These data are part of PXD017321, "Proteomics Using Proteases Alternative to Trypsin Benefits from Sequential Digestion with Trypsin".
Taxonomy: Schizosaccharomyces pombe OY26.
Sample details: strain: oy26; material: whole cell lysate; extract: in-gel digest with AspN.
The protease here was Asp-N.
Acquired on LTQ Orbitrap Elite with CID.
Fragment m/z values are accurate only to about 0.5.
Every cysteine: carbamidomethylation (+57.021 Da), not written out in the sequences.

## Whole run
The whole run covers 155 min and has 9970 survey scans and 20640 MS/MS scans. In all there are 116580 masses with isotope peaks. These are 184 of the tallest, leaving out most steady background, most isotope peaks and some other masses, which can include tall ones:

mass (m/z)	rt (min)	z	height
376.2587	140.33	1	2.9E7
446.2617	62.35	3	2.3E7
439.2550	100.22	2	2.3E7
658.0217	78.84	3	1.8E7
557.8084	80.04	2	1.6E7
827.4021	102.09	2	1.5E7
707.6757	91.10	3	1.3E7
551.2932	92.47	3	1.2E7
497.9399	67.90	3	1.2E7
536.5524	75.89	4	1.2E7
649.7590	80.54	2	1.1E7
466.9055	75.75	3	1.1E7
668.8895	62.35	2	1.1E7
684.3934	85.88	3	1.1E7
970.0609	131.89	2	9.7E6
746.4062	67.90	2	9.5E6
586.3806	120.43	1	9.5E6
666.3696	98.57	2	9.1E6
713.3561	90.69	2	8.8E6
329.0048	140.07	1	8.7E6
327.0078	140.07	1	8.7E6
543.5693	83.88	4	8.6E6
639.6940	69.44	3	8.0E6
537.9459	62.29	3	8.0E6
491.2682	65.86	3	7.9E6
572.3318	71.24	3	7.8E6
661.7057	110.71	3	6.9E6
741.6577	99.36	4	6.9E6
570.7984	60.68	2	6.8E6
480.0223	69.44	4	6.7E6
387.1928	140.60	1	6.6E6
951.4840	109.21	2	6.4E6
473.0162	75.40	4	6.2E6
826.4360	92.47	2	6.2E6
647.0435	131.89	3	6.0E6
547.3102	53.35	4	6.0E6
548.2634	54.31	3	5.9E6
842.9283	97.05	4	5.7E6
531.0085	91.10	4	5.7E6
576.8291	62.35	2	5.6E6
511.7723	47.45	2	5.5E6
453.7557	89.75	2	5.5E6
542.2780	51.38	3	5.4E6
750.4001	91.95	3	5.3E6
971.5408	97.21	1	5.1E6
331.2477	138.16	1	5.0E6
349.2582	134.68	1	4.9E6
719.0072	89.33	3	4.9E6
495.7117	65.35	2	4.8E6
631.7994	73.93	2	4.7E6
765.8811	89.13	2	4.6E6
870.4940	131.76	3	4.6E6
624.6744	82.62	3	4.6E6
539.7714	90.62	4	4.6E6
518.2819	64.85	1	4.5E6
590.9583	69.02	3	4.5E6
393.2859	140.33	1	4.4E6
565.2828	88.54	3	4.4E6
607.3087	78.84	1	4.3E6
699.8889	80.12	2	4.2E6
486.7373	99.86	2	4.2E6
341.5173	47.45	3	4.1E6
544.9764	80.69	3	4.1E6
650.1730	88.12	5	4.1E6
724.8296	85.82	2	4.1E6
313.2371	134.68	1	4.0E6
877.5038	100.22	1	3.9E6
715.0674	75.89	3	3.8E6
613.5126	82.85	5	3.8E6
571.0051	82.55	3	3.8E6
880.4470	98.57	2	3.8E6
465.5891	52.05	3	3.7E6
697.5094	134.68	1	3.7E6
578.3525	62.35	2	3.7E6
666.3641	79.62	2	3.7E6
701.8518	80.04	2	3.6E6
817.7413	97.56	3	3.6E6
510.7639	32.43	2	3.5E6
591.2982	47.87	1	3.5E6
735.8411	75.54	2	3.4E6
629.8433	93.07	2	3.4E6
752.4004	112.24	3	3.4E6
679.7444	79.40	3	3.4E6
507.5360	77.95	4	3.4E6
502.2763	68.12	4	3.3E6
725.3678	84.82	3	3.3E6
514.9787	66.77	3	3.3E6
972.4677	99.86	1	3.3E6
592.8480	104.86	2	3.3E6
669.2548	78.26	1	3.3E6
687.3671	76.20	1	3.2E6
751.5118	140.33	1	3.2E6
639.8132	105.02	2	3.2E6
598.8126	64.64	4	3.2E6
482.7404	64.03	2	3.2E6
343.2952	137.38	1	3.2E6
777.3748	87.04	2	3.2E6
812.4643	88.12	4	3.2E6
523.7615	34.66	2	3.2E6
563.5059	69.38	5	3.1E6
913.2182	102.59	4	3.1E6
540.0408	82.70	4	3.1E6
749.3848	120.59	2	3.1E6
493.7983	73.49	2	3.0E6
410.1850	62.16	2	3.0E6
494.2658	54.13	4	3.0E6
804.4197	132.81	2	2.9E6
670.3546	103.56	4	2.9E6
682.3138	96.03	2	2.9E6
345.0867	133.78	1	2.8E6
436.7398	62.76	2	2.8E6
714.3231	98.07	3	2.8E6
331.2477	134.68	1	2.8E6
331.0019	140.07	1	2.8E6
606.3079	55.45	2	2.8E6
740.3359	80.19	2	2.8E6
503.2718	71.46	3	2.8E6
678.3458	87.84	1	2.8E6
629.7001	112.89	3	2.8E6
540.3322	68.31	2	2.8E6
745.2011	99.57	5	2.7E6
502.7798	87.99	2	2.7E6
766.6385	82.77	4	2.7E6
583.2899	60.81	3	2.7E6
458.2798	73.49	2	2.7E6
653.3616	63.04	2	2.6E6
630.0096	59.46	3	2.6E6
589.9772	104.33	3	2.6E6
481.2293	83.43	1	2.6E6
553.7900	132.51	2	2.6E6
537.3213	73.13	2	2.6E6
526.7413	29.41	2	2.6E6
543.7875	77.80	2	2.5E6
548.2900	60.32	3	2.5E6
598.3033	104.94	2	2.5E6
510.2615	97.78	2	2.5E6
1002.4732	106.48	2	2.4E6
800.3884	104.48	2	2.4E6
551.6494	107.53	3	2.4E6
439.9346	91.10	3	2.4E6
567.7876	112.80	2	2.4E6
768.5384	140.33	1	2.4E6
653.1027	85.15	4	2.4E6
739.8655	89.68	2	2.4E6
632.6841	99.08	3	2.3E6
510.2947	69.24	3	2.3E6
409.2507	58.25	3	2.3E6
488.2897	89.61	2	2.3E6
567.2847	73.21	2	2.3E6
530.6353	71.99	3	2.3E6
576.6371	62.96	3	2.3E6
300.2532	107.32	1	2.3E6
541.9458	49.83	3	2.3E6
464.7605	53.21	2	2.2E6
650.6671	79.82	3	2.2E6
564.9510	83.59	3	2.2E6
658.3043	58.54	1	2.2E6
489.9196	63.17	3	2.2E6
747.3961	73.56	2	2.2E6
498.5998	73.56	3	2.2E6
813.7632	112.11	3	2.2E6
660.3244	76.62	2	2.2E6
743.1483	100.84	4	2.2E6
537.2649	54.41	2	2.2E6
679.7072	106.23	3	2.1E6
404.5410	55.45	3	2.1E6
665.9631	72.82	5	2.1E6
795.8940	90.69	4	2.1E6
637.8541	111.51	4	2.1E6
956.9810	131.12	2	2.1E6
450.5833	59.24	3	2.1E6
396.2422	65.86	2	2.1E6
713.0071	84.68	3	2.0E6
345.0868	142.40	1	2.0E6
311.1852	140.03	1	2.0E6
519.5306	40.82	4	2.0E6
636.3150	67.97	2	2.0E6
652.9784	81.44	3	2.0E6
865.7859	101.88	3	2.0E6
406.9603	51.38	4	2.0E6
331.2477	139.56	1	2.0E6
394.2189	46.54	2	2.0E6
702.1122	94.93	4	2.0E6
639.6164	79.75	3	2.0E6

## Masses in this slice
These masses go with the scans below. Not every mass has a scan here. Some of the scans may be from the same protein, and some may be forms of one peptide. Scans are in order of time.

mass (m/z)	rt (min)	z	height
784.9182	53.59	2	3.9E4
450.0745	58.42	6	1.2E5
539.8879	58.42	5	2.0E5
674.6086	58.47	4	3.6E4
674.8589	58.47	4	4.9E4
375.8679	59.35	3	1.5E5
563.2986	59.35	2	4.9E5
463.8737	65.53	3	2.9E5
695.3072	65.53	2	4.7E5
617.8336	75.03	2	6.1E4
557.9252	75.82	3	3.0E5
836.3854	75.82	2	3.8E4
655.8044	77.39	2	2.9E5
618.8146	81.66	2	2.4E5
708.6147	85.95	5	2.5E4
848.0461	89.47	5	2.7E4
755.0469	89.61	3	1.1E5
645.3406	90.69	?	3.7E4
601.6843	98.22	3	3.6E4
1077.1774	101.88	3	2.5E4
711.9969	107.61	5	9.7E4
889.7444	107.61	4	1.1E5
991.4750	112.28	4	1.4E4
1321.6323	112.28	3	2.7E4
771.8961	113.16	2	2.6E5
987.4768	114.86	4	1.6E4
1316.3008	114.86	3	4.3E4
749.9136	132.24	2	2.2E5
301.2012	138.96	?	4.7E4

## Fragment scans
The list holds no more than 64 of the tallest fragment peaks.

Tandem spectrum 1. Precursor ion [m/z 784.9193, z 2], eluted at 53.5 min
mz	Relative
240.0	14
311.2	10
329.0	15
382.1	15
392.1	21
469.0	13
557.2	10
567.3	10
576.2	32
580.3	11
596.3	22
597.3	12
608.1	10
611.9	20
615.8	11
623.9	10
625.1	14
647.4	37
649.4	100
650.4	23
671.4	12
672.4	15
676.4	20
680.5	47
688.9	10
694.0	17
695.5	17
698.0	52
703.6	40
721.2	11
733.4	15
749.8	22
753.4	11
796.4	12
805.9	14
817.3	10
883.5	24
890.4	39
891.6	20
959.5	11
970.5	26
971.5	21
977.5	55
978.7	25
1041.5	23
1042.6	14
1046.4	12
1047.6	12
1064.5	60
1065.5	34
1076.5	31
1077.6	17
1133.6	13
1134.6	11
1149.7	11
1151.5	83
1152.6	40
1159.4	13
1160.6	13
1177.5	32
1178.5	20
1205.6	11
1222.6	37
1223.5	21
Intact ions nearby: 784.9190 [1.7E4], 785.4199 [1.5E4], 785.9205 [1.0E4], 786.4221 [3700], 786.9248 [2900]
Peak labels: none made
Hits: unknown

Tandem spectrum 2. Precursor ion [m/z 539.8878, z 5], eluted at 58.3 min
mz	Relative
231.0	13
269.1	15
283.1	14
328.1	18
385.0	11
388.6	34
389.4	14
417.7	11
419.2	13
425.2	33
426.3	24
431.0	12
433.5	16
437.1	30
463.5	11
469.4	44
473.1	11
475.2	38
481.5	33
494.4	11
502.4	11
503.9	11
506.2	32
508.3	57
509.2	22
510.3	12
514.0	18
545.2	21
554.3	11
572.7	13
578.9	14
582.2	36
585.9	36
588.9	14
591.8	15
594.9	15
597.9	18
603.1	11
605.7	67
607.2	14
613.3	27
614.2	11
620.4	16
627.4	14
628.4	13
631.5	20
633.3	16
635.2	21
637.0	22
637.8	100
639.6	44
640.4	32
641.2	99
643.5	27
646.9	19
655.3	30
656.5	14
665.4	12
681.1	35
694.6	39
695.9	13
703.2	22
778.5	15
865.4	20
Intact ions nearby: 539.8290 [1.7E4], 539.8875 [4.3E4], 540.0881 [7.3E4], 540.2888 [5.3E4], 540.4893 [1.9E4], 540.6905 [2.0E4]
Peak labels: 269.1 [y2], 328.1 [b5^2+], 385.0 [b6^2+], 425.2 [y11^3+], 475.2 [b11^3+], 506.2 [y13^3+], 508.3 [b4], 509.2 [b4 13C], 613.3 [y5], 614.2 [y5 13C], 637.8 [y11^2+], 655.3 [b5], 656.5 [b5 13C], 681.1 [y17^3+], 694.6 [y12^2+]
Hits: {"DRVHFIFKHKNPLTGEYSEKHL": "99%"}

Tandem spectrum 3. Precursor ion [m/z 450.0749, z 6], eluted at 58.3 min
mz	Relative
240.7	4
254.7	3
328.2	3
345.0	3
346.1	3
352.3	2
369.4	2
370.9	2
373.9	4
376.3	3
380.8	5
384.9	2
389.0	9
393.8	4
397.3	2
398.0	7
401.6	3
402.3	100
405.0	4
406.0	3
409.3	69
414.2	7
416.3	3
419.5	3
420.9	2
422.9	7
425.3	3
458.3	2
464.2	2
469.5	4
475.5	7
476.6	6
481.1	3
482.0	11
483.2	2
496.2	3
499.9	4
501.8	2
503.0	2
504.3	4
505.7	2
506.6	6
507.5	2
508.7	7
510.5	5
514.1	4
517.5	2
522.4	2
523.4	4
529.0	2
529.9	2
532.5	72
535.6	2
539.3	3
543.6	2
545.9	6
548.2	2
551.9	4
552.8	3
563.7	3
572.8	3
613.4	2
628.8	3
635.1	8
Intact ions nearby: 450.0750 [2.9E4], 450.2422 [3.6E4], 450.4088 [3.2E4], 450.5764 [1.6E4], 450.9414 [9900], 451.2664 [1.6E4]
Peak labels: 389.0 [y6^2+], 397.3 [y3], 482.0 [y8^2+], 532.5 [y9^2+], 635.1 [b16-H2O^3+ or b16-NH3^3+]
Hits: {"DRVHFIFKHKNPLTGEYSEKHL": "99%"}

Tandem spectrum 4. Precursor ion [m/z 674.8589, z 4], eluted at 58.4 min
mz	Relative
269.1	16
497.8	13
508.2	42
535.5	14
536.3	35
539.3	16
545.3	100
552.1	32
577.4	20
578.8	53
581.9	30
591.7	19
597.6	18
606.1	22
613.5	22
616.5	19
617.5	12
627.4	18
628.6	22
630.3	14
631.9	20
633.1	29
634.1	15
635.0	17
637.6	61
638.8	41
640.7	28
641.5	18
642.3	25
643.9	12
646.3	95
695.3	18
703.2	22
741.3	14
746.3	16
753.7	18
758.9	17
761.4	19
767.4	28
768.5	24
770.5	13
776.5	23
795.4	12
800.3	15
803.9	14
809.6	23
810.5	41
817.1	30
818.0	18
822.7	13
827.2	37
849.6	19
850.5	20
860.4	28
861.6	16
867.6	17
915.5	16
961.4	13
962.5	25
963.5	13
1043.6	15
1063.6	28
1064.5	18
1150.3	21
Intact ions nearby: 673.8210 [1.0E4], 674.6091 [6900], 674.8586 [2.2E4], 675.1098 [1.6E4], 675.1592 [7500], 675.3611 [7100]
Peak labels: 269.1 [y2], 508.2 [b4], 545.3 [b13^3+], 552.1 [y14^3+], 578.8 [b14^3+], 613.5 [y5], 637.6 [y11^2+], 776.5 [y6], 817.1 [b13^2+], 827.2 [y14^2+], 867.6 [b14^2+], 915.5 [b7], 962.5 [y8], 963.5 [y8 13C], 1043.6 [b8], 1063.6 [y9], 1064.5 [y9 13C], 1150.3 [b19^2+]
Hits: {"DRVHFIFKHKNPLTGEYSEKHL via the M+1 peak": "99%"}

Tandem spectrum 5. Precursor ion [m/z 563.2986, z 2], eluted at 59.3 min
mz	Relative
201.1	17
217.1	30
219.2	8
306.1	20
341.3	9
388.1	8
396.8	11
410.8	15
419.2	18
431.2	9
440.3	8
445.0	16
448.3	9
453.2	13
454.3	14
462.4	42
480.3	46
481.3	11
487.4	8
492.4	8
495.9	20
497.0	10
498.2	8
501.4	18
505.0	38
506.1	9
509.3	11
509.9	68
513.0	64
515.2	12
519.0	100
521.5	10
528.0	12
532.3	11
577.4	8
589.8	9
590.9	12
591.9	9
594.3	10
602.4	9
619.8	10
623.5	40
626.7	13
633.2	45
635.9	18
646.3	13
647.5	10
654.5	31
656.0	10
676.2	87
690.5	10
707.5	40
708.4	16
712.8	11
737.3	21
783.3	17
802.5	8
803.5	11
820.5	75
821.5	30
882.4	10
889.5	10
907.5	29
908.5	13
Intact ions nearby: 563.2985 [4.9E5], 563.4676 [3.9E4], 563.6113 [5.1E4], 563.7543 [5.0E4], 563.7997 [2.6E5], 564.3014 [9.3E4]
Peak labels: 201.1 [y2-H2O], 219.2 [y2], 306.1 [y3], 419.2 [y4], 480.3 [b4], 481.3 [b4 13C], 519.0 [b9^2+], 532.3 [y5], 594.3 [b5], 646.3 [y6], 707.5 [b6], 708.4 [b6 13C], 783.3 [y7], 802.5 [b7-H2O], 803.5 [b7-NH3], 820.5 [b7], 821.5 [b7 13C], 882.4 [y8], 889.5 [b8-H2O], 907.5 [b8], 908.5 [b8 13C]
Hits: {"DKVHNILSEA": "99%"}

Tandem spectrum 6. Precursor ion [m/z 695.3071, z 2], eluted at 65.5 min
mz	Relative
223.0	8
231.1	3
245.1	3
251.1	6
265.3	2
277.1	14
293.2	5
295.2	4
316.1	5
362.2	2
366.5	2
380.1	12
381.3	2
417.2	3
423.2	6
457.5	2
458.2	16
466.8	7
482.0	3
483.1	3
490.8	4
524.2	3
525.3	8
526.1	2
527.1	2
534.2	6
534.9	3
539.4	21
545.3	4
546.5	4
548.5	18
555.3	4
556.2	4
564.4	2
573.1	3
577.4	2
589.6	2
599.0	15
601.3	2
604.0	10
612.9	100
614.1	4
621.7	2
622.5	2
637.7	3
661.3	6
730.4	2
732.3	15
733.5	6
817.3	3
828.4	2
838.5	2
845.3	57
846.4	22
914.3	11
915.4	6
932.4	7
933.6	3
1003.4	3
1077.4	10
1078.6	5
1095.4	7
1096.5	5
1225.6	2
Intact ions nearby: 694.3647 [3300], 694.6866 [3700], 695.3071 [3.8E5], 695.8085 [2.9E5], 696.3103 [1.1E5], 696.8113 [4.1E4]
Peak labels: 245.1 [b2], 277.1 [y2-H2O], 295.2 [y2], 316.1 [b3], 458.2 [y3], 524.2 [b5], 527.1 [y4-H2O], 539.4 [b10-H2O^2+], 545.3 [y4], 548.5 [b10^2+], 612.9 [b11^2+], 661.3 [b6], 732.3 [b7], 817.3 [a8], 845.3 [b8], 846.4 [b8 13C], 914.3 [b9-H2O], 915.4 [b9-H2O 13C], 932.4 [b9], 933.6 [b9 13C], 1003.4 [y8], 1077.4 [b10-H2O], 1078.6 [b10-H2O 13C], 1095.4 [b10], 1096.5 [b10 13C]
Hits: {"DEAAHHAISYEF": "99%"}

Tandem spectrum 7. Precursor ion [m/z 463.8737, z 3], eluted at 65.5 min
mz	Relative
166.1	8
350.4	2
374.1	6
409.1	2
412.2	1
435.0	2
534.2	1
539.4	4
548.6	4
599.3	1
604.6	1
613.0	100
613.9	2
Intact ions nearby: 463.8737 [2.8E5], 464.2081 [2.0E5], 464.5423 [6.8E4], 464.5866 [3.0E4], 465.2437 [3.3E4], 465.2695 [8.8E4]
Peak labels: 166.1 [y1], 539.4 [b10-H2O^2+], 548.6 [b10^2+], 613.0 [b11^2+]
Hits: {"DEAAHHAISYEF": "60%"}

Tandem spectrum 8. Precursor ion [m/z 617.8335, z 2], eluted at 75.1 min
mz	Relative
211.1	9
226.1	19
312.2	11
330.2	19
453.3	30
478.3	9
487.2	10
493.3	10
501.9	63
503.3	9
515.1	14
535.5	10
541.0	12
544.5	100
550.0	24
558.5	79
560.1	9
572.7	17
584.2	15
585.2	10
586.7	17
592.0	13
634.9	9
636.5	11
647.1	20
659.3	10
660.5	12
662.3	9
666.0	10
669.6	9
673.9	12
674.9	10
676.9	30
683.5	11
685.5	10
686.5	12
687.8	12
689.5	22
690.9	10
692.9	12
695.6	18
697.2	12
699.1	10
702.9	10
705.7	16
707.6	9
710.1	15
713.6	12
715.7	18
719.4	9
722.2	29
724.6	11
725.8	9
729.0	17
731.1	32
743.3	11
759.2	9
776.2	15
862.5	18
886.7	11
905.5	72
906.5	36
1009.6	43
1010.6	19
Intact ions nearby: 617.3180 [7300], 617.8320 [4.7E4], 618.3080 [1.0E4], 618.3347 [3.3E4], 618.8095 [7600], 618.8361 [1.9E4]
Peak labels: 226.1 [b2], 330.2 [y3], 501.9 [b8^2+], 503.3 [b4-NH3], 558.5 [b9^2+], 659.3 [b5-NH3], 862.5 [y7], 905.5 [b7], 906.5 [b7 13C], 1009.6 [y8], 1010.6 [y8 13C]
Hits: {"PQFFRTQPLT": "99%"}

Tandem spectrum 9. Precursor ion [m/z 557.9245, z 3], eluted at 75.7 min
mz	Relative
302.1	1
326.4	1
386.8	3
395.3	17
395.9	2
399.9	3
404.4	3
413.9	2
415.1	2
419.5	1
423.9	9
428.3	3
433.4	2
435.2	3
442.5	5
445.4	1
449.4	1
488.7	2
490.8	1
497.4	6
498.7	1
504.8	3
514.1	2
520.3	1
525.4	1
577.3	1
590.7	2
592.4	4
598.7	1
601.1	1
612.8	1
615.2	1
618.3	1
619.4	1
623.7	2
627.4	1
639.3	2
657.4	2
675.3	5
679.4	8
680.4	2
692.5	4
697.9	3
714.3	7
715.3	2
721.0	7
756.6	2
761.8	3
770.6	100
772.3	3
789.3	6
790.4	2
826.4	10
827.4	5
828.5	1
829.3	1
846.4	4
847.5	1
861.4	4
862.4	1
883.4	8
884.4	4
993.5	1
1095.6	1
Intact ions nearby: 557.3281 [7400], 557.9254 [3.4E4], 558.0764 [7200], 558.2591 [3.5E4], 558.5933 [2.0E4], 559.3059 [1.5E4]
Peak labels: 395.3 [y7^2+], 423.9 [y8^2+], 435.2 [b3], 497.4 [y9^2+], 675.3 [y6-NH3], 679.4 [b5], 680.4 [b5 13C], 721.0 [b12^2+], 770.6 [b13^2+], 772.3 [y7-NH3], 789.3 [y7], 790.4 [y7 13C], 826.4 [b6], 827.4 [b6 13C], 846.4 [y8], 847.5 [y8 13C], 883.4 [b7], 884.4 [b7 13C]
Hits: {"DYRIMFGPDKCGVN": "99%"}

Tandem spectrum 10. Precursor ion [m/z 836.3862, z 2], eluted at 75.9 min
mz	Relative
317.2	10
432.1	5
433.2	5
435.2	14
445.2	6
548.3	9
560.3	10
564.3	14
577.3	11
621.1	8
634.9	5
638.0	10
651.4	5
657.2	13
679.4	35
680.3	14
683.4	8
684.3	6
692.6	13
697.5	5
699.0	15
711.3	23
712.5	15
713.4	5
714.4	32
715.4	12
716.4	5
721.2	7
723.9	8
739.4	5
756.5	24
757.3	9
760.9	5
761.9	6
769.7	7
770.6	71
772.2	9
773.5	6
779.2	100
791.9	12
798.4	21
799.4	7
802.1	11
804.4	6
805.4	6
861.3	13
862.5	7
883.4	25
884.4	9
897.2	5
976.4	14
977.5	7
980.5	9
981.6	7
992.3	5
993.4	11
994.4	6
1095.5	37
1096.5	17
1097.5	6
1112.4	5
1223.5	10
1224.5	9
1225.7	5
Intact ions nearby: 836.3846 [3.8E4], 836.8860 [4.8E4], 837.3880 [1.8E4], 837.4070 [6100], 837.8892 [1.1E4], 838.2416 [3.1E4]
Same neutral mass as scan 9, at another charge and at about the same time. Shared peaks include scan 9's b3, b5, b7 and b13^2+.
Peak labels: 435.2 [b3], 548.3 [b4], 560.3 [y5-NH3], 577.3 [y5], 651.4 [a5], 679.4 [b5], 680.3 [b5 13C], 692.6 [b11^2+], 697.5 [y12^2+], 770.6 [b13^2+], 779.2 [y13^2+], 798.4 [a6], 883.4 [b7], 884.4 [b7 13C], 976.4 [y9-NH3], 977.5 [y9-NH3 13C], 980.5 [b8], 981.6 [b8 13C], 993.4 [y9], 994.4 [y9 13C], 1095.5 [b9], 1096.5 [b9 13C], 1223.5 [b10], 1224.5 [b10 13C]
Hits: {"DYRIMFGPDKCGVN": "99%"}

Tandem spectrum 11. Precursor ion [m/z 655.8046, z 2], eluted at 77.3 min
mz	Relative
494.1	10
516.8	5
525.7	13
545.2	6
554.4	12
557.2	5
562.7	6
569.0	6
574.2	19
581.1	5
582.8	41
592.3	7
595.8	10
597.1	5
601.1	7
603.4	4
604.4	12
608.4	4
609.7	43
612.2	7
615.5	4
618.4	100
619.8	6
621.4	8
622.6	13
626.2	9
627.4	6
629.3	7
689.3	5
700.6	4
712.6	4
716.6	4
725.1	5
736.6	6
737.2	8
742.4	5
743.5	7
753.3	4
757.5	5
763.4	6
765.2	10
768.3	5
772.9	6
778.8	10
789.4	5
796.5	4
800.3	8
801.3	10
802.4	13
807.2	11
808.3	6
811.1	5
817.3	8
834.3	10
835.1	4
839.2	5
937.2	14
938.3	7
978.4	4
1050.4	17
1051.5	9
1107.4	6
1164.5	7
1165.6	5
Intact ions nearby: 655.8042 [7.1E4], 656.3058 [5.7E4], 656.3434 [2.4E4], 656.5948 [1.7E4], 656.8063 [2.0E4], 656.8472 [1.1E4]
Peak labels: 494.1 [b5], 525.7 [b9^2+], 582.8 [b10^2+], 618.4 [b11^2+], 689.3 [y6], 800.3 [y7-NH3], 817.3 [y7], 937.2 [b8], 938.3 [b8 13C], 1050.4 [b9], 1051.5 [b9 13C], 1164.5 [b10], 1165.6 [b10 13C]
Hits: {"DASGYKWELNAG": "99%"}

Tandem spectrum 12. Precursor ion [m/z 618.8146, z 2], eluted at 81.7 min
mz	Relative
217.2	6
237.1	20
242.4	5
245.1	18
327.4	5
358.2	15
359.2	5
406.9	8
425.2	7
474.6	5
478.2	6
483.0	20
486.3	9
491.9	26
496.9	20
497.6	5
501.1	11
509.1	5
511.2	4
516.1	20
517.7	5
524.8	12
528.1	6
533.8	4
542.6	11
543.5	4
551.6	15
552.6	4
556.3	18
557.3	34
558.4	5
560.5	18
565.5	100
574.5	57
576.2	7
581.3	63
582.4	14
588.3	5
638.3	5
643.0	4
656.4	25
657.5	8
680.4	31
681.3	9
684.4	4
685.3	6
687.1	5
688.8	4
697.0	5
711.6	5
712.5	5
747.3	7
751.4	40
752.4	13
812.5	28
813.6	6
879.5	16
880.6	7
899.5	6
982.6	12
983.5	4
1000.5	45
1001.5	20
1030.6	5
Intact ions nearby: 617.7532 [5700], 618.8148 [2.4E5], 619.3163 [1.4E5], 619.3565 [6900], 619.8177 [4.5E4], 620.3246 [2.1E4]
Peak labels: 237.1 [y2], 245.1 [b2], 358.2 [b3], 359.2 [b3 13C], 425.2 [y4], 486.3 [b4], 496.9 [y9^2+], 557.3 [b5], 558.4 [b5 13C], 574.5 [b10^2+], 581.3 [y5], 582.4 [y5 13C], 638.3 [b6-H2O], 656.4 [b6], 657.5 [b6 13C], 680.4 [y6], 681.3 [y6 13C], 751.4 [y7], 752.4 [y7 13C], 812.5 [b7], 813.6 [b7 13C], 879.5 [y8], 880.6 [y8 13C], 899.5 [b8], 1000.5 [b9], 1001.5 [b9 13C]
Hits: {"DELQAVRSTFA": "99%"}

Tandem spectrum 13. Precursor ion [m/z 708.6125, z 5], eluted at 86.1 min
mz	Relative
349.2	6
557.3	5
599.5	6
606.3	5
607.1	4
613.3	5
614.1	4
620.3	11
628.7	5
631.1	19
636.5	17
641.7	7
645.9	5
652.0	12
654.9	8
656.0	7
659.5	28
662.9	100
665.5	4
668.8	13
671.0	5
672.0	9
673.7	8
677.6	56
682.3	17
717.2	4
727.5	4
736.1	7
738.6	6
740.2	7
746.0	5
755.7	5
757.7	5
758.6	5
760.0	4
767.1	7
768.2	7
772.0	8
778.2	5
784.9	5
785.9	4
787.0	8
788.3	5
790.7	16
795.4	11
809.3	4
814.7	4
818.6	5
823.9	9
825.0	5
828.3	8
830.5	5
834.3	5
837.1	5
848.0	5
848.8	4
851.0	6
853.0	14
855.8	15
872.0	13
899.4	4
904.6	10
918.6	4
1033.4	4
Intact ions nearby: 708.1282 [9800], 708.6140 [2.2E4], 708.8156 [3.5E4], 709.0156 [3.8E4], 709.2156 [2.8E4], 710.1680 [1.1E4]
Peak labels: 636.5 [b12^2+], 662.9 [b13-H2O^2+], 672.0 [b13^2+], 823.9 [y22^3+], 918.6 [y8]
Hits: {"DDPKKQSKGSTVAVEEVVKKLLKLKESKSLIN": "90%"}

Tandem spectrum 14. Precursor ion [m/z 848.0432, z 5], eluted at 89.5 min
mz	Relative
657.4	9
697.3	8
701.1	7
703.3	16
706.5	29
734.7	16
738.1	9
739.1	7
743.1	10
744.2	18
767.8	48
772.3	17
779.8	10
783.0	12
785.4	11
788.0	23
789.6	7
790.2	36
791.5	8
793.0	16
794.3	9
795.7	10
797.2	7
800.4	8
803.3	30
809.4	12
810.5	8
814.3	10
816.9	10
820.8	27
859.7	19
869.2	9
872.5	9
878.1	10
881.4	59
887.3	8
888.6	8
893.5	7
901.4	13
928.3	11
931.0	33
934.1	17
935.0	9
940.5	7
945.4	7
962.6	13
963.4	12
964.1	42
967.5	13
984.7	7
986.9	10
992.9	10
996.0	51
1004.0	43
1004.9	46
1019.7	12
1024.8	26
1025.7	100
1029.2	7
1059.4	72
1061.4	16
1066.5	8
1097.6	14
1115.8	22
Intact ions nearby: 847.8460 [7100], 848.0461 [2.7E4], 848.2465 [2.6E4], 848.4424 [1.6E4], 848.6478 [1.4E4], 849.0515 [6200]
Peak labels: 767.8 [y13^2+], 881.4 [y16^2+], 893.5 [b8-NH3], 931.0 [y17^2+], 1004.9 [y18^2+], 1066.5 [b9]
Hits: {"DNTLPKKIRNAQLAQYNFIFVVGAEEESTNSVNVRN(deam)R": "30%", "DNTLPKKIRNAQLAQYNFIFVVGAEEESTN(deam)SVNVRNR": "25%", "DNTLPKKIRNAQLAQYNFIFVVGAEEESTNSVN(deam)VRNR": "25%"}

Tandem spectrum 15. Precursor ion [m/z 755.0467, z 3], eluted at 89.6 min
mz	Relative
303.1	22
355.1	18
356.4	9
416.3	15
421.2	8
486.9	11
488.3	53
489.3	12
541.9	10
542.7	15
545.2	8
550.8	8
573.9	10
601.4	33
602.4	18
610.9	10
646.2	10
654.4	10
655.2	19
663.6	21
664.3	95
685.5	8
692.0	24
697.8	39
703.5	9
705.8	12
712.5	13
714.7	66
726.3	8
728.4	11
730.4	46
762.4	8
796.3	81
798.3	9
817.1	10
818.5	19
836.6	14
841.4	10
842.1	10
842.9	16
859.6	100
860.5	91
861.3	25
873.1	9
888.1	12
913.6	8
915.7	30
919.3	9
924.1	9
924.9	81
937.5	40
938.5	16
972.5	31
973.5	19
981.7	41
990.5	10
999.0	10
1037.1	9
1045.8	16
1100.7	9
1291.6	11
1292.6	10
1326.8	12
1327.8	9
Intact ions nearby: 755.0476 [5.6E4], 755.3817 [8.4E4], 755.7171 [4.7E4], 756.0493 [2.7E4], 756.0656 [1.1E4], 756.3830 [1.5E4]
Peak labels: 303.1 [b2 or y3], 416.3 [b3], 421.2 [y8-H2O^2+], 486.9 [y9^2+], 488.3 [y5], 489.3 [y5 13C], 545.2 [b4], 550.8 [y10^2+], 601.4 [y6], 646.2 [b10^2+], 654.4 [y17^3+ or b16^3+], 664.3 [y12^2+], 714.7 [y13^2+], 730.4 [y7], 796.3 [y14^2+], 818.5 [b6-H2O], 859.6 [y8], 924.9 [y16^2+], 937.5 [b7], 938.5 [b7 13C], 972.5 [y9], 973.5 [y9 13C], 1045.8 [y18^2+], 1100.7 [y10], 1291.6 [b10], 1292.6 [b10 13C], 1326.8 [y12], 1327.8 [y12 13C]
Hits: {"(ac)-MEIEKYTPEQIEELGKGAR": "99%"}

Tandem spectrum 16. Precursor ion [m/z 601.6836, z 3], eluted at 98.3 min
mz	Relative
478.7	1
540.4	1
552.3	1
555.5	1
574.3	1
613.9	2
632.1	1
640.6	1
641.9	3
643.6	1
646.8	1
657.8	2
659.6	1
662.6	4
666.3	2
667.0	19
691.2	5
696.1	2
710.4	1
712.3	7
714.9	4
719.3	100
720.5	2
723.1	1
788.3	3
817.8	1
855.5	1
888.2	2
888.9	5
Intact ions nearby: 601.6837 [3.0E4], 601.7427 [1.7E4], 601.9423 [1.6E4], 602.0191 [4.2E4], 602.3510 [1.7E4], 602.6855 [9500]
Peak labels: none made
Hits: no confident match

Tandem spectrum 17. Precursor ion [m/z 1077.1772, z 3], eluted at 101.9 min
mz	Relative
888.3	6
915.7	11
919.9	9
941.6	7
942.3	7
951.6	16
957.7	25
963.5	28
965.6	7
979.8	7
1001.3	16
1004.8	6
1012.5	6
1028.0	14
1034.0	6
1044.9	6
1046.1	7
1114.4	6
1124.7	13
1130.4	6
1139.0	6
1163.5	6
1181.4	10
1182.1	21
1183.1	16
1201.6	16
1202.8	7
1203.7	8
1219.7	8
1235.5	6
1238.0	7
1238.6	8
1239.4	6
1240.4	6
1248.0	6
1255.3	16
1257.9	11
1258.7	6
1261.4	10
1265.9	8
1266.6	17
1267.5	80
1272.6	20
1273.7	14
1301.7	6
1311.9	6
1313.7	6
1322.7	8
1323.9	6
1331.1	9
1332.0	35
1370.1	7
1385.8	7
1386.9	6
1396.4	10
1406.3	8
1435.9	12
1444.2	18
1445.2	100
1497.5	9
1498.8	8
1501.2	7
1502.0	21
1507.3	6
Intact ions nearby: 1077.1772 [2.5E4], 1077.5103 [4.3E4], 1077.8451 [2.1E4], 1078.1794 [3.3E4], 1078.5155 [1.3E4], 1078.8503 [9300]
Peak labels: 1001.3 [y28^3+], 1124.7 [y21^2+], 1181.4 [b11-H2O or y22^2+], 1201.6 [y11], 1202.8 [y11 13C], 1266.6 [y24^2+ or b24-H2O^2+], 1272.6 [y12], 1273.7 [y12 13C], 1331.1 [y25^2+ or b25-H2O^2+], 1385.8 [y13], 1386.9 [y13 13C], 1444.2 [y27^2+], 1498.8 [y14], 1501.2 [y28^2+]
Hits: {"EVNPEEGLNCGGAYLKLLAEPTHGEMSNSI": "90%"}

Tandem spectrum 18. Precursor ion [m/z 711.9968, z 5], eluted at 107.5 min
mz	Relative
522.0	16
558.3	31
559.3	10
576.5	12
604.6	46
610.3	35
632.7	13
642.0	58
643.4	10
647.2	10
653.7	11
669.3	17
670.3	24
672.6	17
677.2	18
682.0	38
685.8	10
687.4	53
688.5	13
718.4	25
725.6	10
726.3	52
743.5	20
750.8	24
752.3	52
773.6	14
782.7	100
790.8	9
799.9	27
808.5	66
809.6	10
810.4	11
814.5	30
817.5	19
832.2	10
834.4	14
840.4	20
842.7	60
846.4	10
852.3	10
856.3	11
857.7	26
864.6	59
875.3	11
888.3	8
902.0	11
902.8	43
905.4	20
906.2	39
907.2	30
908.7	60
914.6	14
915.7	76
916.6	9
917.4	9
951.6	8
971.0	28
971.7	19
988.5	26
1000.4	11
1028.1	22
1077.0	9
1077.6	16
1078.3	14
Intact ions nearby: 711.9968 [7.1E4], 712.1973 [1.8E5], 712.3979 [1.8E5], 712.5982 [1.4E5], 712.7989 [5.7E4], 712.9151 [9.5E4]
Peak labels: 558.3 [y5], 559.3 [y5 13C], 610.3 [b17^3+], 687.4 [y6], 688.5 [y6 13C], 782.7 [b15^2+], 808.5 [y14^2+], 834.4 [y7], 840.4 [b8], 914.6 [b17^2+], 915.7 [y16^2+], 971.0 [b18^2+]
Hits: {"DSRPASLLKPGITNLYTLIVKPDQTFEVRING": "90%"}

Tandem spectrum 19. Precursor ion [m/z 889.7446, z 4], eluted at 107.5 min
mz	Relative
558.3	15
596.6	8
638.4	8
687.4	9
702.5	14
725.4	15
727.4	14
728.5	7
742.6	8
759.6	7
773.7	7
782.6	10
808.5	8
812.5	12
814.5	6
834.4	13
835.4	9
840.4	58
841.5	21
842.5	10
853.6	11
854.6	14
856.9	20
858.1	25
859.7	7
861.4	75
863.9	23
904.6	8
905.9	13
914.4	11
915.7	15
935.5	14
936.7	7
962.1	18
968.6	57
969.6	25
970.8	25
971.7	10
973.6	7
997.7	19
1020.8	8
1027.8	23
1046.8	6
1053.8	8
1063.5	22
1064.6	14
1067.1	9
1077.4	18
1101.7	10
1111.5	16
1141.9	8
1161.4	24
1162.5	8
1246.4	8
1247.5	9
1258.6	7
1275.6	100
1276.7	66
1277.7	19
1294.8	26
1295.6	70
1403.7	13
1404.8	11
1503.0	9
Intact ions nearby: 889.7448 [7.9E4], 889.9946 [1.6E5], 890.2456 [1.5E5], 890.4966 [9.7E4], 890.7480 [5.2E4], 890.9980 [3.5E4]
Same neutral mass as scan 18, at another charge and at about the same time. The peaks in common include scan 18's b8, b15^2+, b17^2+, y5, y6, y7, y14^2+ and y16^2+.
Peak labels: 558.3 [y5], 638.4 [y11^2+], 687.4 [y6], 702.5 [y12^2+], 727.4 [b7], 728.5 [b7 13C], 782.6 [b15^2+], 808.5 [y14^2+], 834.4 [y7], 840.4 [b8], 841.5 [b8 13C], 863.9 [b16^2+ or y23^3+], 914.4 [b17^2+], 915.7 [y16^2+], 935.5 [y8], 936.7 [y8 13C], 962.1 [b18-H2O^2+], 968.6 [b9], 969.6 [b9 13C], 1027.8 [b19^2+], 1053.8 [y18^2+], 1063.5 [y9], 1064.6 [y9 13C], 1077.4 [b20^2+], 1101.7 [y19-H2O^2+], 1246.4 [y22^2+], 1247.5 [b23^2+], 1258.6 [y11-NH3], 1275.6 [y11], 1276.7 [y11 13C], 1294.8 [y23^2+], 1403.7 [y12], 1404.8 [y12 13C]
Hits: {"DSRPASLLKPGITNLYTLIVKPDQTFEVRING": "99%"}

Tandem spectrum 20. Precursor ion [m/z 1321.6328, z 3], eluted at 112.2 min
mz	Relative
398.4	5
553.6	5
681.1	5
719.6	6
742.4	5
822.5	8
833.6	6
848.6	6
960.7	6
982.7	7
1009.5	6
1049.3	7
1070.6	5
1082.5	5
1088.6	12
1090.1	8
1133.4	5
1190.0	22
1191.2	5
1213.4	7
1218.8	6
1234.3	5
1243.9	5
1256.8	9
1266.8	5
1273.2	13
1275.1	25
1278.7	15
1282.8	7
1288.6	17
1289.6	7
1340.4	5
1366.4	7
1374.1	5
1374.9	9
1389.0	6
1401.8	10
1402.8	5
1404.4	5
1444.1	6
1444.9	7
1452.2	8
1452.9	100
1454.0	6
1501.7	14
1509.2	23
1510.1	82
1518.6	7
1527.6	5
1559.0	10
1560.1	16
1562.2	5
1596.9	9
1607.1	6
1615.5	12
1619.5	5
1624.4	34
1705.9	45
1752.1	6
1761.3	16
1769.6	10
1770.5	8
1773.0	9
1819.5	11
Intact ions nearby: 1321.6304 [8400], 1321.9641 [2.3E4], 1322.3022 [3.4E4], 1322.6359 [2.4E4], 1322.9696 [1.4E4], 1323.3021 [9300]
Peak labels: 1070.6 [y10-H2O], 1088.6 [y10], 1190.0 [y22^2+], 1275.1 [y24^2+], 1288.6 [y12], 1289.6 [y12 13C], 1374.1 [b25^2+], 1401.8 [y13], 1402.8 [y13 13C], 1444.9 [a13], 1452.2 [y27^2+], 1509.2 [y28^2+], 1559.0 [y29^2+], 1596.9 [b29-H2O^2+]
Hits: {"DLVVQYEVNPEEGLNCGGAYLKLLAEPTHGEM(ox)SNSI": "90%"}

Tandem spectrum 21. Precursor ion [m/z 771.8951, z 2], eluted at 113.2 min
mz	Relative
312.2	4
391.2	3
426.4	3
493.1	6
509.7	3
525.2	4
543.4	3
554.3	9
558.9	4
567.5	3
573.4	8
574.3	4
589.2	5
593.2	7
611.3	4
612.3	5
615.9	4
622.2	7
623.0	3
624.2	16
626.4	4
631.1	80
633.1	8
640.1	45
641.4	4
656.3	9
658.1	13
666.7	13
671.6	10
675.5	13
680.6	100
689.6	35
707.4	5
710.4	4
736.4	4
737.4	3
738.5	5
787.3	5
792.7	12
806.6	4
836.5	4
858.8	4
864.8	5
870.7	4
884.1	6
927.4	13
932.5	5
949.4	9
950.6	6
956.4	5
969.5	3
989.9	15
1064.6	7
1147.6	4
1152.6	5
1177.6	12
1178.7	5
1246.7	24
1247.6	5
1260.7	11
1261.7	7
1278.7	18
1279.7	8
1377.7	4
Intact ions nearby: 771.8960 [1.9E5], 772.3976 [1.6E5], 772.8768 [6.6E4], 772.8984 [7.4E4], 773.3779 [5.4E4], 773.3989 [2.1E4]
Peak labels: 391.2 [b4], 554.3 [b5], 593.2 [b6-H2O], 611.3 [b6], 631.1 [b12-H2O^2+], 640.1 [b12^2+], 680.6 [b13-H2O^2+], 689.6 [b13^2+], 707.4 [y6], 836.5 [b8], 949.4 [b9], 950.6 [b9 13C], 1064.6 [b10], 1152.6 [y10], 1177.6 [b11], 1178.7 [b11 13C], 1260.7 [b12-H2O], 1278.7 [b12], 1279.7 [b12 13C], 1377.7 [b13]
Hits: {"DGAFYGPKIDITVF": "99%"}

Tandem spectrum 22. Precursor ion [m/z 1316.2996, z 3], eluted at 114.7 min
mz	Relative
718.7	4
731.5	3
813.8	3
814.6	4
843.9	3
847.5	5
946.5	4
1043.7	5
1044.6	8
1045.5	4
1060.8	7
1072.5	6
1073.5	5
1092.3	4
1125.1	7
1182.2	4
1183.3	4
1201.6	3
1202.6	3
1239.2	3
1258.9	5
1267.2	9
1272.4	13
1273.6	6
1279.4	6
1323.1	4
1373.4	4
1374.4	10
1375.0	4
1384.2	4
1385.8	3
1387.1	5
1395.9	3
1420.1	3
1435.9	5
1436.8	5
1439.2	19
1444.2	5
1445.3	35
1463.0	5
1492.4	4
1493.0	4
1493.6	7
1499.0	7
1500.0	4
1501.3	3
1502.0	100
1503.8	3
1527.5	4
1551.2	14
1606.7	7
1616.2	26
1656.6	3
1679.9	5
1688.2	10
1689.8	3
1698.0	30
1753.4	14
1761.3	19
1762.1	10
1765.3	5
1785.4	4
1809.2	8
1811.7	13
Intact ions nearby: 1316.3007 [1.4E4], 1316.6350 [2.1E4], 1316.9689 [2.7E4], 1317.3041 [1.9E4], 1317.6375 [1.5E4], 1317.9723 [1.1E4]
Compared with scan 20, this peptide measures about 16.00 Da lighter. Moved by the same mass, divided by the ion's charge: scan 20's y10 to 1072.5, y13 to 1385.8, y28^2+ to 1501.3, y29^2+ to 1551.2.
Peak labels: 718.7 [b6], 847.5 [b7], 946.5 [b8], 1043.7 [b9-NH3], 1044.6 [y20^2+], 1060.8 [b9], 1072.5 [y10], 1073.5 [y10 13C], 1201.6 [y11], 1385.8 [y13], 1395.9 [y26^2+], 1499.0 [y14], 1500.0 [y14 13C], 1501.3 [y28^2+], 1551.2 [y29^2+], 1688.2 [y31-H2O^2+ or y31-NH3^2+]
Hits: {"DLVVQYEVNPEEGLNCGGAYLKLLAEPTHGEMSNSI": "90%"}

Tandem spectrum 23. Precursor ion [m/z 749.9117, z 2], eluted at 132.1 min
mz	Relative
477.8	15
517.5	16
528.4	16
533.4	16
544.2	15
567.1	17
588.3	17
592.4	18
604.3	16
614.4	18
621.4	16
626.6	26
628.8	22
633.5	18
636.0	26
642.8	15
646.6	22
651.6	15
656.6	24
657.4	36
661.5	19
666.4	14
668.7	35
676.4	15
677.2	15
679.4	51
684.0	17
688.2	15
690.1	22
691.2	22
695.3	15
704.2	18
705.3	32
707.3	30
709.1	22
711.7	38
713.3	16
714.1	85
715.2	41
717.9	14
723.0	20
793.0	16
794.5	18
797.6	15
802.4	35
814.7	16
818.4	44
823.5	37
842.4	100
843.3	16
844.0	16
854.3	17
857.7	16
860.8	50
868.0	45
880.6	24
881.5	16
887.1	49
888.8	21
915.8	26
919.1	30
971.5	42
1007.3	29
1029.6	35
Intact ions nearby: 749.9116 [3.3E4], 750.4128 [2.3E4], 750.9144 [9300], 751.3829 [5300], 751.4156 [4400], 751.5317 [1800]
Peak labels: none made
Hits: none found

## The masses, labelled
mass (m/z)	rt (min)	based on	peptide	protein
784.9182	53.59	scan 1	unknown	-
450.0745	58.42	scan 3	DRVHFIFKHKNPLTGEYSEKHL	cal1
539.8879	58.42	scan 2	DRVHFIFKHKNPLTGEYSEKHL	cal1
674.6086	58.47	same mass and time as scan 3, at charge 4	DRVHFIFKHKNPLTGEYSEKHL	cal1
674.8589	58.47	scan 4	DRVHFIFKHKNPLTGEYSEKHL via the M+1 peak	cal1
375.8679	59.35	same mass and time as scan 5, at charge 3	DKVHNILSEA	ths1
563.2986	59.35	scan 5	DKVHNILSEA	ths1
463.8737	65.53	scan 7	DEAAHHAISYEF (uncertain)	cal1, if the peptide is right
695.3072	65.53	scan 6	DEAAHHAISYEF	cal1
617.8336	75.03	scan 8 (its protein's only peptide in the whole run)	PQFFRTQPLT	SPAC2E11.15 (rests on one peptide)
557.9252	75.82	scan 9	DYRIMFGPDKCGVN	cal1
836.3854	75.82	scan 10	DYRIMFGPDKCGVN	cal1
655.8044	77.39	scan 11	DASGYKWELNAG	ths1
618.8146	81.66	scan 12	DELQAVRSTFA	gsa1
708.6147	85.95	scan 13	DDPKKQSKGSTVAVEEVVKKLLKLKESKSLIN	ths1
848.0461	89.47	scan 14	DNTLPKKIRNAQLAQYNFIFVVGAEEESTNSVNVRN(deam)R (only a guess)	ths1, if the peptide is right
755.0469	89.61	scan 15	(ac)-MEIEKYTPEQIEELGKGAR	gsa1
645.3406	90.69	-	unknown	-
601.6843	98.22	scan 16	unknown	-
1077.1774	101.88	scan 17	EVNPEEGLNCGGAYLKLLAEPTHGEMSNSI	cal1
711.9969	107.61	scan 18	DSRPASLLKPGITNLYTLIVKPDQTFEVRING	cal1
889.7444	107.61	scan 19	DSRPASLLKPGITNLYTLIVKPDQTFEVRING	cal1
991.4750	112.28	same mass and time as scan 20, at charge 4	DLVVQYEVNPEEGLNCGGAYLKLLAEPTHGEM(ox)SNSI	cal1
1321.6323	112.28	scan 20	DLVVQYEVNPEEGLNCGGAYLKLLAEPTHGEM(ox)SNSI	cal1
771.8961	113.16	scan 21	DGAFYGPKIDITVF	ths1
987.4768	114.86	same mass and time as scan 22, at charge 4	DLVVQYEVNPEEGLNCGGAYLKLLAEPTHGEMSNSI	cal1
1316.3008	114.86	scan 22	DLVVQYEVNPEEGLNCGGAYLKLLAEPTHGEMSNSI	cal1
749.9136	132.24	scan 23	unknown	-
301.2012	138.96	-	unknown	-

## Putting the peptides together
- Scans 2, 3, 4, 6, 9, 10, 17, 18, 19, 20 and 22: 6 peptides of Calnexin homolog (cal1, P36581). These scans cover residues 96-107 and 117-220 of its 560 residues. Scan 7 may belong here too.
- Scans 5, 11, 13 and 21: 4 peptides of Threonine--tRNA ligase, cytoplasmic (ths1, P87144). These scans cover residues 493-518, 614-623 and 670-701 of its 703 residues. Scan 14 may belong here too.
- Scans 12 and 15: 2 peptides of Glutathione synthetase large chain (gsa1, P35669). These scans cover residues 1-19 and 349-359 of its 498 residues.